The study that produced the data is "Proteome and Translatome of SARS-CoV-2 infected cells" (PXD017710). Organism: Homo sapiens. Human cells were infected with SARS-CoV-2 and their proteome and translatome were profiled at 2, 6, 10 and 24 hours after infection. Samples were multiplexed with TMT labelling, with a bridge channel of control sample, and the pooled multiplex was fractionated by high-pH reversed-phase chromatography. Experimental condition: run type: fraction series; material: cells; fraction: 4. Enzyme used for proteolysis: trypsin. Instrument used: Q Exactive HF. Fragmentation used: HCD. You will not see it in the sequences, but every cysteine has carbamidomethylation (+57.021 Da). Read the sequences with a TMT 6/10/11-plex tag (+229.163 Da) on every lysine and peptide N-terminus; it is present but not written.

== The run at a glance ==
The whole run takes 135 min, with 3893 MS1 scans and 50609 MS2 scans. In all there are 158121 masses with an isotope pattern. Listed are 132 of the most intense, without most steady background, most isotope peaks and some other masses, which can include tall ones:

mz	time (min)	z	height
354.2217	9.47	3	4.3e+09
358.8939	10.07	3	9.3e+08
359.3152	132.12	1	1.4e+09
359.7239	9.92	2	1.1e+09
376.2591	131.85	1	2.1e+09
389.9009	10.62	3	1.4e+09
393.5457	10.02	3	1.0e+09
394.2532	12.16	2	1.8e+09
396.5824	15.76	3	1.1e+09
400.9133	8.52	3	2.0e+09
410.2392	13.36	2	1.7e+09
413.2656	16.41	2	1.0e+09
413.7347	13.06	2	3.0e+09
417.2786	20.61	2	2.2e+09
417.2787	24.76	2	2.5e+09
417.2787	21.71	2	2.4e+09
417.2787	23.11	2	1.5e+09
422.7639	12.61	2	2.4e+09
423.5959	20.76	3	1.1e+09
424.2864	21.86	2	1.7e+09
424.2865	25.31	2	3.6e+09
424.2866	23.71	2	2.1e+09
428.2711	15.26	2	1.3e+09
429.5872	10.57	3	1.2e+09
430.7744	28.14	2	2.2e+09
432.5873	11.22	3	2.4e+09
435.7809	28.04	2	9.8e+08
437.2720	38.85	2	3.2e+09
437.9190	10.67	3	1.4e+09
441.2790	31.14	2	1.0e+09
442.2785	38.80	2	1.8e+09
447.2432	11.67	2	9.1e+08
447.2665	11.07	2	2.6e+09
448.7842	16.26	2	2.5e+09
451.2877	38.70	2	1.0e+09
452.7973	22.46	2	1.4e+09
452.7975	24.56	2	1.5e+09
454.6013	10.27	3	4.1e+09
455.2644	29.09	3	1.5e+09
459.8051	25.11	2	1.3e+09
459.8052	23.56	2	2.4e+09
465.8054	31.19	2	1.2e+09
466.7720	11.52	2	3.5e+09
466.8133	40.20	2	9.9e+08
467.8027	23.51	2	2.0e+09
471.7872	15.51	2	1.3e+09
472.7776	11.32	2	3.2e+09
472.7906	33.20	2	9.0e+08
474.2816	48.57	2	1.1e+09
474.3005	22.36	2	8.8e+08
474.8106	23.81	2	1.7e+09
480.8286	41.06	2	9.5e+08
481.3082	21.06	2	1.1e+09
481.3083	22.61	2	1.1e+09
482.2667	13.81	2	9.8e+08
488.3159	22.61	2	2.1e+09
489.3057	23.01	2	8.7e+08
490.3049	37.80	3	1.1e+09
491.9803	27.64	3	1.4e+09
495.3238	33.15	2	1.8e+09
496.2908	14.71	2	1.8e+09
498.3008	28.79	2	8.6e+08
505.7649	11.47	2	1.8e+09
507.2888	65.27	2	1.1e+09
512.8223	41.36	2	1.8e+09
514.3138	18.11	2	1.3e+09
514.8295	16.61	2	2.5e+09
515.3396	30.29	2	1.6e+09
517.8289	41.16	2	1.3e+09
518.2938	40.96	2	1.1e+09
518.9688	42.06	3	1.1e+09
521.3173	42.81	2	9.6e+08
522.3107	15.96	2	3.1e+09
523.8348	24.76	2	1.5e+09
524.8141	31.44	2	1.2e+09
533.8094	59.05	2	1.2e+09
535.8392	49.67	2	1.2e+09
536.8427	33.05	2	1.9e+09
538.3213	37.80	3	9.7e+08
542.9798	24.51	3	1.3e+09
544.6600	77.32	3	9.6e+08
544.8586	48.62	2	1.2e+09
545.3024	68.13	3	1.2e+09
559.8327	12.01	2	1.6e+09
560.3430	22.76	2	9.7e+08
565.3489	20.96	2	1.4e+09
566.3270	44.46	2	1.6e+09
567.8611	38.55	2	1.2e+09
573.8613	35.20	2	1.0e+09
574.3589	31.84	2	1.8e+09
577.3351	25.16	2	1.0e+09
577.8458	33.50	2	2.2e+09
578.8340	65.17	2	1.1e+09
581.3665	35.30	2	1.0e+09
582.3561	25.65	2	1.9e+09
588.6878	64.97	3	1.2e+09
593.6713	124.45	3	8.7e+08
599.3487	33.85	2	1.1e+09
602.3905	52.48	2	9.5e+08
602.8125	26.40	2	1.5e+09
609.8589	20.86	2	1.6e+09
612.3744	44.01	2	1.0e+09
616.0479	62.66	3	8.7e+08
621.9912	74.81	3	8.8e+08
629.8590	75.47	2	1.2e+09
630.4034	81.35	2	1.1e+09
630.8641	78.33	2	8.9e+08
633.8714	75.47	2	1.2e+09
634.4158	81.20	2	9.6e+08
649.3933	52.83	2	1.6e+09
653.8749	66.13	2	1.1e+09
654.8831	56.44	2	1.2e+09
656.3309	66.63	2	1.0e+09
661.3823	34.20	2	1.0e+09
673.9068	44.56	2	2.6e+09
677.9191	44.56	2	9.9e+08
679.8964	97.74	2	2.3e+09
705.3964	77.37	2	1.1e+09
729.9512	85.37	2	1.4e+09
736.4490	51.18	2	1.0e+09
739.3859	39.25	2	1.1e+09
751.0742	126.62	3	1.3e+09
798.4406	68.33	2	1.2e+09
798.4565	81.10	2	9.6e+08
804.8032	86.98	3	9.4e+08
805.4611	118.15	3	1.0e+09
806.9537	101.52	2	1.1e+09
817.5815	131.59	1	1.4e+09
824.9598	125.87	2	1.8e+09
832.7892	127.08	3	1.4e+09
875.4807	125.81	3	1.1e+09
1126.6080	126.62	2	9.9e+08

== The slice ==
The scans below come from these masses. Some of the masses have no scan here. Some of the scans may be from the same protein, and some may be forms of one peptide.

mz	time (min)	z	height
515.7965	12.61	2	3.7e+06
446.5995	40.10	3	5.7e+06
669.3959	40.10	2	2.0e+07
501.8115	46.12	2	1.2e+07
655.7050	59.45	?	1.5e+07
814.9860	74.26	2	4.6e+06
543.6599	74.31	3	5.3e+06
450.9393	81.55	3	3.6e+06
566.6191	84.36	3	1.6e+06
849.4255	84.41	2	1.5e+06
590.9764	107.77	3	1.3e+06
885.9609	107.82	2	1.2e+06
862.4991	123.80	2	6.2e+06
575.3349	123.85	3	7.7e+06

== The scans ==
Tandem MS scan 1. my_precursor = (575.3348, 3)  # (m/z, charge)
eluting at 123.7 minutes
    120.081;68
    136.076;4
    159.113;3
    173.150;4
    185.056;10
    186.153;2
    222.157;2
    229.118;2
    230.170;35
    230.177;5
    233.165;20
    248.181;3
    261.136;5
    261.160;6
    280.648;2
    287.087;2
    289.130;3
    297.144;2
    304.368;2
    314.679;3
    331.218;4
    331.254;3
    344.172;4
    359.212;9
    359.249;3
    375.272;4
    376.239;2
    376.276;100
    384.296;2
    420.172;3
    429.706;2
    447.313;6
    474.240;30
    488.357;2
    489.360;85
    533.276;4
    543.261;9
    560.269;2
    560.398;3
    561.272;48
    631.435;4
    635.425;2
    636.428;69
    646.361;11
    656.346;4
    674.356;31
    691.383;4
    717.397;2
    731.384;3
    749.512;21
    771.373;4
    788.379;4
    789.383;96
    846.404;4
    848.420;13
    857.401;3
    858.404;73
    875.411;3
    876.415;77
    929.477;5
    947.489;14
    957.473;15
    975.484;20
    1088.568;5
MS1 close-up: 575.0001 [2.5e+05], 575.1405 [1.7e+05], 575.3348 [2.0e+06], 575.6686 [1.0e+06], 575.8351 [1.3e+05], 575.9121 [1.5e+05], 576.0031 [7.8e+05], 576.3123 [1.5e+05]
Peptide matches:
- EDSLDSVLFLK, probability 0.99
Protein: Cullin-4B (CUL4B, Q13620) (or a close relative)
Peak assignments: imm F = 120.081 | internal LD = 229.118 | whole tag = 230.170 | internal LF-CO = 233.165 | internal LF = 261.160 | a1 = 331.218 | b1 = 359.212 | y1-NH3 = 359.249 | y1 = 376.276 | b2 = 474.240 | y2 = 489.360 | a3 = 533.276 | b3-H2O = 543.261 | b3 = 561.272 | y3 = 636.428 | a4 = 646.361 | b4-H2O = 656.346 | b4 = 674.356 | y4 = 749.512 | b5-H2O = 771.373 | b5 = 789.383 | a6 = 848.420 | b6-H2O = 858.404 | b6 = 876.415 | a7 = 947.489 | b7-H2O = 957.473 | b7 = 975.484 | b8 = 1088.568

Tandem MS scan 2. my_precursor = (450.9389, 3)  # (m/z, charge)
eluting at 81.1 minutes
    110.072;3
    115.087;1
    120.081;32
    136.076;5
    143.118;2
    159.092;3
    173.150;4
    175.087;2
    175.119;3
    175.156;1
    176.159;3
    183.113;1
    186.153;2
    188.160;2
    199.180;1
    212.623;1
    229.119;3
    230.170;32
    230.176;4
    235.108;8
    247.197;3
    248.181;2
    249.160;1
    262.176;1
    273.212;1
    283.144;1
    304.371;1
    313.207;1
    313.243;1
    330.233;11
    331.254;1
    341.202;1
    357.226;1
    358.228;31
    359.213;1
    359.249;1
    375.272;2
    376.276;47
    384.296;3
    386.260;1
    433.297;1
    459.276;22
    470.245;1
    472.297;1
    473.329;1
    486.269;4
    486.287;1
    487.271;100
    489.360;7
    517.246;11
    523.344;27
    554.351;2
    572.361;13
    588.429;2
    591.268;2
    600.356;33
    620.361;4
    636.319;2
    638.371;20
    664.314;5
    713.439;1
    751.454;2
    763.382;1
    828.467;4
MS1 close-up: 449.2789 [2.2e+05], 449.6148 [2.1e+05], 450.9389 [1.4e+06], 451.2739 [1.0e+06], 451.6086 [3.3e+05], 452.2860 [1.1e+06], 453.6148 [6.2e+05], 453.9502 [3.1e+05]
Peptide matches:
- QELLDFK, probability 0.65
- QELIDFK, probability 0.35
I/L variants: identical fragment masses.
Protein: Cullin-4B (CUL4B, Q13620) (or a close relative)
Peak assignments (top candidate): imm F = 120.081 | internal LD = 229.119 | whole tag = 230.170 | y2^2 = 262.176 | a1 = 330.233 | b1 = 358.228 | y1-NH3 = 359.249 | y1 = 376.276 | a2 = 459.276 | b2-NH3 = 470.245 | b2 = 487.271 | y2 = 523.344 | a3 = 572.361 | b3 = 600.356 | y3-H2O = 620.361 | y3 = 638.371 | b4 = 713.439 | y4 = 751.454 | b5 = 828.467

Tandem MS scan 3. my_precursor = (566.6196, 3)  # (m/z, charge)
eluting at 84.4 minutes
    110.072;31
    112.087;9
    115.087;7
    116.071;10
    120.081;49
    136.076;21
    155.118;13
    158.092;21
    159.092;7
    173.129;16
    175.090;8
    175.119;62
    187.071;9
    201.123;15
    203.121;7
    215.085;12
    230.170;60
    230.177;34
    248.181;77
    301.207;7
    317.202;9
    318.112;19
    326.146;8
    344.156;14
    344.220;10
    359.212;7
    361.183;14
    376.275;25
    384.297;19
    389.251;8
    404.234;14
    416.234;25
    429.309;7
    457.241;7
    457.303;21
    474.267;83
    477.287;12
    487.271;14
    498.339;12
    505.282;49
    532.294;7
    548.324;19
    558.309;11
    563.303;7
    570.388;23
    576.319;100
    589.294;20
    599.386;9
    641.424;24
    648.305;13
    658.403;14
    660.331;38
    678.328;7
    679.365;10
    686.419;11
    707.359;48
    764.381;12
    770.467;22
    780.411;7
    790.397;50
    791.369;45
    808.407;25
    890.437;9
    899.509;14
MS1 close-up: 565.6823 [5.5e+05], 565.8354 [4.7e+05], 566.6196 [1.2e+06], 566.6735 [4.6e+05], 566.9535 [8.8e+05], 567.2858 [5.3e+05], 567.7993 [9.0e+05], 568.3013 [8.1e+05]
Peptide matches:
- SSTAMTVMADLGER, probability 0.99
Protein: 1-acyl-sn-glycerol-3-phosphate acyltransferase beta (AGPAT2, O15120)
Peak assignments: imm R-NH3 = 112.087 | y1-NH3 = 158.092 | internal TV-CO = 173.129 | y1 = 175.119 | internal AD = 187.071 | internal TV = 201.123 | whole tag = 230.170 | b1 = 317.202 | internal MAD = 318.112 | y3-NH3 = 344.156 | y3 = 361.183 | b2 = 404.234 | y4-NH3 = 457.241 | y4 = 474.267 | a3 = 477.287 | b3-H2O = 487.271 | b3 = 505.282 | a4 = 548.324 | b4-H2O = 558.309 | b4 = 576.319 | y5 = 589.294 | y6 = 660.331 | a5 = 679.365 | b5 = 707.359 | a6 = 780.411 | b6-H2O = 790.397 | y7 = 791.369 | b6 = 808.407 | y8 = 890.437

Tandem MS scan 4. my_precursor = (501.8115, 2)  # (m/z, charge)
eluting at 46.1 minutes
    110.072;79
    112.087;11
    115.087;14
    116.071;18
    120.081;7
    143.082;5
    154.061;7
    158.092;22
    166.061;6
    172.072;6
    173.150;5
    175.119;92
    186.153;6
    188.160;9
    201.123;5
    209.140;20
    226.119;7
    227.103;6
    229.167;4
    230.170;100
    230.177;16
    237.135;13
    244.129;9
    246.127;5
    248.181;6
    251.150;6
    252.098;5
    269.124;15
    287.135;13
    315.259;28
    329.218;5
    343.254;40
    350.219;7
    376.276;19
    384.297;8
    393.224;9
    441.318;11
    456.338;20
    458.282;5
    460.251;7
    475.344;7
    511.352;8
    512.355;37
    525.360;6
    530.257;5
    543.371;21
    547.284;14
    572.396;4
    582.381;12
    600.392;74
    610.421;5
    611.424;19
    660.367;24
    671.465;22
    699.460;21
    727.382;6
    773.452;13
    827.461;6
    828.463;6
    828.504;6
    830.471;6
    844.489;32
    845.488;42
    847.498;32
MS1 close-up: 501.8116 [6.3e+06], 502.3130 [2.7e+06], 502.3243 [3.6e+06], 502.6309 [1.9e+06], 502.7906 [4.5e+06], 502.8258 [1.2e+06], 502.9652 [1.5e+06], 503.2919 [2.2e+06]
Peptide matches:
- LLSGVER, probability 0.99
Protein: NACHT, LRR and PYD domains-containing protein 2 (NLRP2, Q9NX02)
Peak assignments: imm R-NH3 = 112.087 | y1-NH3 = 158.092 | y1 = 175.119 | internal SGV-H2O = 226.119 | whole tag = 230.170 | internal SGV = 244.129 | y2-NH3 = 287.135 | a1 = 315.259 | b1 = 343.254 | b2 = 456.338 | y4 = 460.251 | b3-H2O = 525.360 | y5-NH3 = 530.257 | b3 = 543.371 | y5 = 547.284 | a4 = 572.396 | b4-H2O = 582.381 | b4 = 600.392 | y6 = 660.367 | a5 = 671.465 | b5 = 699.460 | b6 = 828.504

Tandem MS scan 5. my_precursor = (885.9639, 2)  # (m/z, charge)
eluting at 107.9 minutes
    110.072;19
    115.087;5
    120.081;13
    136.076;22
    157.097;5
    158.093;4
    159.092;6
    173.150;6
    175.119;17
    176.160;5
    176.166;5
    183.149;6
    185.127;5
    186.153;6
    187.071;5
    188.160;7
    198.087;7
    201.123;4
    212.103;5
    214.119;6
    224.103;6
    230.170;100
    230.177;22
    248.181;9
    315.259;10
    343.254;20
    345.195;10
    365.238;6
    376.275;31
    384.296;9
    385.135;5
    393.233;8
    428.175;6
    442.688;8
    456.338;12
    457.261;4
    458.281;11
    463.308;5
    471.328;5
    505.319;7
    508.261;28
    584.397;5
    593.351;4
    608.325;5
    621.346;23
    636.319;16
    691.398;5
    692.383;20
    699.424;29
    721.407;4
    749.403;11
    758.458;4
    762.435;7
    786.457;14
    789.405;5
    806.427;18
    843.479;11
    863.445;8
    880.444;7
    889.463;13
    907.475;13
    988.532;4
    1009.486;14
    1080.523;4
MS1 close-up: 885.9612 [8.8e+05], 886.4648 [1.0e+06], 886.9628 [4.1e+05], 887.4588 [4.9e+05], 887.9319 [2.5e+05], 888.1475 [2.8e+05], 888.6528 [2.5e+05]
Peptide matches:
- YDQLMEAWEK, probability 0.99
Protein: Nuclear receptor corepressor 1 (NCOR1, O75376) (or a close relative)
Peak assignments: imm Y = 136.076 | imm W = 159.092 | whole tag = 230.170 | a1 = 365.238 | y1 = 376.275 | b1 = 393.233 | y2 = 505.319 | b2 = 508.261 | a3 = 608.325 | b3 = 636.319 | y3 = 691.398 | a4 = 721.407 | b4 = 749.403 | y4 = 762.435 | b5 = 880.444 | b6 = 1009.486 | b7 = 1080.523

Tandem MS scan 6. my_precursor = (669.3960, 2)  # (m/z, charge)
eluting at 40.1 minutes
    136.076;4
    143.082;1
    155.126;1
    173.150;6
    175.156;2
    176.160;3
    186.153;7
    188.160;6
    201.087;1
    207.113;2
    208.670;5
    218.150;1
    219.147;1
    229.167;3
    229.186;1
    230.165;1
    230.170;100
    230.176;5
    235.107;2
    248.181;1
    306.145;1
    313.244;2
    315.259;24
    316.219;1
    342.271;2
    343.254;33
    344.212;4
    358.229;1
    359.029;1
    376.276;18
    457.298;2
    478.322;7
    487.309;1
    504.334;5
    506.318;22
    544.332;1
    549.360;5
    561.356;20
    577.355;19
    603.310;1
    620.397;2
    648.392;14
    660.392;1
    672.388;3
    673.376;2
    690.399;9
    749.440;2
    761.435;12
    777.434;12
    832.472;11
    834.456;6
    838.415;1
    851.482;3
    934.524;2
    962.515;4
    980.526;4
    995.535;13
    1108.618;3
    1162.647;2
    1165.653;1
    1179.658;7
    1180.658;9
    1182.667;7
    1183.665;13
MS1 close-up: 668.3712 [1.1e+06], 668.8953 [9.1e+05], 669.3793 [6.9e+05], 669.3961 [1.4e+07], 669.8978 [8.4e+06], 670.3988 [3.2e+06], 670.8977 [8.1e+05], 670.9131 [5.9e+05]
Peptide matches:
- LYAAEGQK, probability 0.99
Protein: Cullin-4B (CUL4B, Q13620)
Peak assignments: imm Y = 136.076 | internal AA = 143.082 | internal AE = 201.087 | internal YA-CO = 207.113 | whole tag = 230.170 | internal YA = 235.107 | internal YAA = 306.145 | a1 = 315.259 | b1 = 343.254 | y1 = 376.276 | a2 = 478.322 | y2-NH3 = 487.309 | y2 = 504.334 | b2 = 506.318 | y3-NH3 = 544.332 | a3 = 549.360 | y3 = 561.356 | b3 = 577.355 | a4 = 620.397 | b4 = 648.392 | precursor-H2O^2 = 660.392 | y4-H2O = 672.388 | y4-NH3 = 673.376 | y4 = 690.399 | a5 = 749.440 | y5 = 761.435 | b5 = 777.434 | y6 = 832.472 | b6 = 834.456 | a7 = 934.524 | b7 = 962.515 | y7 = 995.535

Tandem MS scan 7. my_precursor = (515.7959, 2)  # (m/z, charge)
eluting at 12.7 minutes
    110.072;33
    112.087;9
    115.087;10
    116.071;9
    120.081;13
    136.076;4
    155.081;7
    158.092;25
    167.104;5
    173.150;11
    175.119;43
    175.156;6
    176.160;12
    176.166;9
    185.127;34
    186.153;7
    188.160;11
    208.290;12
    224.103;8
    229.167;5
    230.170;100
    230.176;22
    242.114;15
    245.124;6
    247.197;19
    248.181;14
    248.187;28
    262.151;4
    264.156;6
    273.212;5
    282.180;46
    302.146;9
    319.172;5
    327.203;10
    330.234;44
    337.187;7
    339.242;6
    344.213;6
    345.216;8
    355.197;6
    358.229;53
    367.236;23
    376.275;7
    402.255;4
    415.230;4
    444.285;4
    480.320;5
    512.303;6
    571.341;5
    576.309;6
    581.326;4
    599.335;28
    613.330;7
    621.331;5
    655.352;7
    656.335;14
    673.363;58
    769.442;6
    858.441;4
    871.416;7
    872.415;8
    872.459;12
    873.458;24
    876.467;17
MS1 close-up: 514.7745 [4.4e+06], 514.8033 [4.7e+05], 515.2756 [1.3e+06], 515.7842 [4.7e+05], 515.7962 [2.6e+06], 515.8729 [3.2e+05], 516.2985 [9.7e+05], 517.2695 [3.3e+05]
Peptide matches:
- QPGSIGSR, probability 0.99
Protein: TBC1 domain family member 9B (TBC1D9B, Q66K14)
Peak assignments: imm R-NH3 = 112.087 | y1-NH3 = 158.092 | y1 = 175.119 | internal PGS-H2O = 224.103 | whole tag = 230.170 | internal PGS = 242.114 | y2-NH3 = 245.124 | y2 = 262.151 | y3-NH3 = 302.146 | y3 = 319.172 | a1 = 330.234 | y7^2 = 337.187 | internal PGSI = 355.197 | b1 = 358.229 | y4-NH3 = 415.230 | b3 = 512.303 | a4 = 571.341 | y6 = 576.309 | b4-H2O = 581.326 | b4 = 599.335 | y7-H2O = 655.352 | y7-NH3 = 656.335 | y7 = 673.363 | b6 = 769.442

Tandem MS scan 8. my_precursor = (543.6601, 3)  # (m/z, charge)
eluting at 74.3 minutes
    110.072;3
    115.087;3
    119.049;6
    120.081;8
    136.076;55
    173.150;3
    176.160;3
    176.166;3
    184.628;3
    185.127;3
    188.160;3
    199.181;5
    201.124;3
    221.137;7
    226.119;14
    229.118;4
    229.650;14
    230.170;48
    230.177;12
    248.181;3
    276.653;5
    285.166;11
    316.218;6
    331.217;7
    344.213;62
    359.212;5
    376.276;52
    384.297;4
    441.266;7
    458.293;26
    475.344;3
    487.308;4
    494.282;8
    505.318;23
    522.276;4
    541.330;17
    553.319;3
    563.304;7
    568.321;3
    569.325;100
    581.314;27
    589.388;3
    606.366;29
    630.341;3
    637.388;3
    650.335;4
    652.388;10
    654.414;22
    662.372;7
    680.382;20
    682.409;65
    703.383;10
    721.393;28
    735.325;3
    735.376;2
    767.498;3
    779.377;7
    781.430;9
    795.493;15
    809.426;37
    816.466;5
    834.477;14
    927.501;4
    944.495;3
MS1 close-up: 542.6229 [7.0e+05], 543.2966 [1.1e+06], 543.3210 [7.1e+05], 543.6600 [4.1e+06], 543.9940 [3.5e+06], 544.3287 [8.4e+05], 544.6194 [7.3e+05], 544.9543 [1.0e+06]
Peptide matches:
- NPQLIIDTEK, probability 0.99
Protein: NACHT, LRR and PYD domains-containing protein 2 (NLRP2, Q9NX02)
Peak assignments: internal ID-CO = 201.124 | internal PQ = 226.119 | internal ID = 229.118 | whole tag = 230.170 | a1 = 316.218 | b1 = 344.213 | y1 = 376.276 | b2 = 441.266 | y2-H2O = 487.308 | y2 = 505.318 | a3 = 541.330 | b3 = 569.325 | y3 = 606.366 | a4 = 654.414 | b4 = 682.409 | y4-H2O = 703.383 | y4 = 721.393 | a5 = 767.498 | b5 = 795.493 | y5-H2O = 816.466 | y5 = 834.477

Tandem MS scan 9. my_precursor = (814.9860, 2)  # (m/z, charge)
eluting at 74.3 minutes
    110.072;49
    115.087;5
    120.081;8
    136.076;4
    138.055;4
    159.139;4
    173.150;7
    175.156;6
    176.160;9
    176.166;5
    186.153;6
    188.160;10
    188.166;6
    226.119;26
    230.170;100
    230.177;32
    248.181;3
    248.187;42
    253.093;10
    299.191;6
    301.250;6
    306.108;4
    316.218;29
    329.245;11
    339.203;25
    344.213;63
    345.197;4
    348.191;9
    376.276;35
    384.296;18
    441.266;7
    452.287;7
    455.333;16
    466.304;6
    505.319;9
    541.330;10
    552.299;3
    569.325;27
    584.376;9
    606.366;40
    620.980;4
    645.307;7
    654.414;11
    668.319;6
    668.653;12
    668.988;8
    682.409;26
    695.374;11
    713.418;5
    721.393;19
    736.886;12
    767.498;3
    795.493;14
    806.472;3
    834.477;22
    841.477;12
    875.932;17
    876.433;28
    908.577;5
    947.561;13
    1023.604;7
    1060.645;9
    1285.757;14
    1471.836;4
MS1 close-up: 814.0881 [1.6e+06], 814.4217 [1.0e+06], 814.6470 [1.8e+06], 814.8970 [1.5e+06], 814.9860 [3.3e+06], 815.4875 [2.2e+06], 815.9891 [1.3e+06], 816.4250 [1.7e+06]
Same neutral mass as scan 8, in a different charge state and at about the same time. The peaks in common include scan 8's b3, b4, b5, y1, y2, y3, y4 and y5.
Peptide matches:
- NPQLIIDTEK, probability 0.99
Protein: NACHT, LRR and PYD domains-containing protein 2 (NLRP2, Q9NX02)
Peak assignments: whole tag = 230.170 | a1 = 316.218 | internal PQL = 339.203 | b1 = 344.213 | y1 = 376.276 | b2 = 441.266 | internal PQLI = 452.287 | y2 = 505.319 | a3 = 541.330 | b3-NH3 = 552.299 | b3 = 569.325 | y3 = 606.366 | a4 = 654.414 | b4 = 682.409 | y4 = 721.393 | a5 = 767.498 | b5 = 795.493 | precursor-NH3^2 = 806.472 | y5 = 834.477 | b6 = 908.577 | y6 = 947.561 | b7 = 1023.604 | y7 = 1060.645 | y9 = 1285.757

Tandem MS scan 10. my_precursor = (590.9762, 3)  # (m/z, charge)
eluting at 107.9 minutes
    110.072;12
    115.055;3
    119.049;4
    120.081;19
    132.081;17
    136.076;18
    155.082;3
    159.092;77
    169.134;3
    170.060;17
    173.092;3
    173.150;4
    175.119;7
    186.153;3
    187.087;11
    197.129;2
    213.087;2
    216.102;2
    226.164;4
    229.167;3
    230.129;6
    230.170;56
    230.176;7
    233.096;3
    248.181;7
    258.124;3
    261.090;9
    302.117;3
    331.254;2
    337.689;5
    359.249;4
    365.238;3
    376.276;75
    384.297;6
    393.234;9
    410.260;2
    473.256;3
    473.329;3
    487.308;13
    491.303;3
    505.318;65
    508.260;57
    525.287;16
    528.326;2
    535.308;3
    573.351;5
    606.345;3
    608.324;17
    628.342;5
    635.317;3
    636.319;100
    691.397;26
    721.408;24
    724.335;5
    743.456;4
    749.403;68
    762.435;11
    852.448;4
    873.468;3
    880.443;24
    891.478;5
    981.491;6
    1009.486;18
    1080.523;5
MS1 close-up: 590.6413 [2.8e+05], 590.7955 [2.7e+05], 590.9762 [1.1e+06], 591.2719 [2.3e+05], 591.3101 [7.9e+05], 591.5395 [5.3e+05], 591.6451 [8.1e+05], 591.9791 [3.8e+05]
The same neutral mass as scan 5, in a different charge state and at about the same time. Recurring here: that scan's b4, b5, b6, b7, y1, y2, y3 and y4.
Peptide matches:
- YDQLMEAWEK, probability 0.99
Protein: Nuclear receptor corepressor 1 (NCOR1, O75376) (or a close relative)
Peak assignments: imm Y = 136.076 | imm W = 159.092 | internal AW-CO = 230.129 | whole tag = 230.170 | internal ME-CO = 233.096 | internal AW = 258.124 | internal ME = 261.090 | y3-NH3^2 = 337.689 | y1-NH3 = 359.249 | a1 = 365.238 | y1 = 376.276 | b1 = 393.234 | y2-H2O = 487.308 | y2 = 505.318 | b2 = 508.260 | a3 = 608.324 | b3 = 636.319 | y3 = 691.397 | a4 = 721.408 | b4 = 749.403 | y4 = 762.435 | a5 = 852.448 | y5-H2O = 873.468 | b5 = 880.443 | y5 = 891.478 | a6 = 981.491 | b6 = 1009.486 | b7 = 1080.523

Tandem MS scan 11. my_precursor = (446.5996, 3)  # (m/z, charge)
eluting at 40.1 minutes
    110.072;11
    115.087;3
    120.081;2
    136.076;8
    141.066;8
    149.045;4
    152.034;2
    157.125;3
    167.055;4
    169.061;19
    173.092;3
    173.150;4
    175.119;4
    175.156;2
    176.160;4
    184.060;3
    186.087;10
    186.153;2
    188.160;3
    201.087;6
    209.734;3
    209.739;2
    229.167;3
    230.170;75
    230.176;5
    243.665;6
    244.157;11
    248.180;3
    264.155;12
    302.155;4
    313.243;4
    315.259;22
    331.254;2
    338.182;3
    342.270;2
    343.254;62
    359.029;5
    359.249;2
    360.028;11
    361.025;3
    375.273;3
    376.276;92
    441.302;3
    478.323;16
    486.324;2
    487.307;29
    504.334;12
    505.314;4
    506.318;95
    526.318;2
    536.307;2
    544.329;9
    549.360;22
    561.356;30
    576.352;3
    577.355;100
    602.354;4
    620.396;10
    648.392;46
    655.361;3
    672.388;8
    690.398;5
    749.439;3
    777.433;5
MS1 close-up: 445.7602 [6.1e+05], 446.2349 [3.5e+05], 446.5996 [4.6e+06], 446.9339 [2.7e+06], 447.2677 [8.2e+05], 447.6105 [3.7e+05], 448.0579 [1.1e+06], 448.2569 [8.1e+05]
Same neutral mass as scan 6, in a different charge state and at about the same time. Recurring here: scan 6's b2, b3, b4, b5, y1, y2, y3 and y4.
Peptide matches:
- LYAAEGQK, probability 0.99
Protein: Cullin-4B (CUL4B, Q13620)
Peak assignments: imm Y = 136.076 | internal AE-CO = 173.092 | internal GQ = 186.087 | internal AE = 201.087 | whole tag = 230.170 | y2-NH3^2 = 244.157 | a1 = 315.259 | b1 = 343.254 | y1-NH3 = 359.249 | y1 = 376.276 | a2 = 478.323 | y2-H2O = 486.324 | y2-NH3 = 487.307 | y2 = 504.334 | b2 = 506.318 | y3-NH3 = 544.329 | a3 = 549.360 | y3 = 561.356 | b3 = 577.355 | a4 = 620.396 | b4 = 648.392 | y4-H2O = 672.388 | y4 = 690.398 | a5 = 749.439 | b5 = 777.433

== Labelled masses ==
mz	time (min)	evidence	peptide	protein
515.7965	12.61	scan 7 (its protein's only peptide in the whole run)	QPGSIGSR	TBC1D9B (rests on one peptide)
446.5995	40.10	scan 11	LYAAEGQK	CUL4B
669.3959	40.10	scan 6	LYAAEGQK	CUL4B
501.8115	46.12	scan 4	LLSGVER	NLRP2
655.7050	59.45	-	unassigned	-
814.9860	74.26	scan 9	NPQLIIDTEK	NLRP2
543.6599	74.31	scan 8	NPQLIIDTEK	NLRP2
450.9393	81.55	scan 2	QELLDFK (I or L uncertain)	CUL4B (or a close relative)
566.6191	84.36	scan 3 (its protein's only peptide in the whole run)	SSTAMTVMADLGER	AGPAT2 (rests on one peptide)
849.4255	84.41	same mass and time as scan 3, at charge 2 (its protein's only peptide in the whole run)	SSTAMTVMADLGER	AGPAT2 (rests on one peptide)
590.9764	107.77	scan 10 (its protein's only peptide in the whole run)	YDQLMEAWEK	NCOR1 (or a close relative) (rests on one peptide)
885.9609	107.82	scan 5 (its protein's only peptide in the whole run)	YDQLMEAWEK	NCOR1 (or a close relative) (rests on one peptide)
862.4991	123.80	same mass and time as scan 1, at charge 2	EDSLDSVLFLK	CUL4B (or a close relative)
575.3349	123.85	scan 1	EDSLDSVLFLK	CUL4B (or a close relative)

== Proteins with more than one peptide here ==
- Scans 1, 2, 6 and 11: 3 peptides of Cullin-4B (CUL4B, Q13620). These scans cover residues 277-287, 396-403 and 517-523 of its 913 residues. 2 of the peptides could also come from a close relative.
- Scans 4, 8 and 9: 2 peptides of NACHT, LRR and PYD domains-containing protein 2 (NLRP2, Q9NX02). These scans cover residues 538-544 and 1038-1047 of its 1062 residues.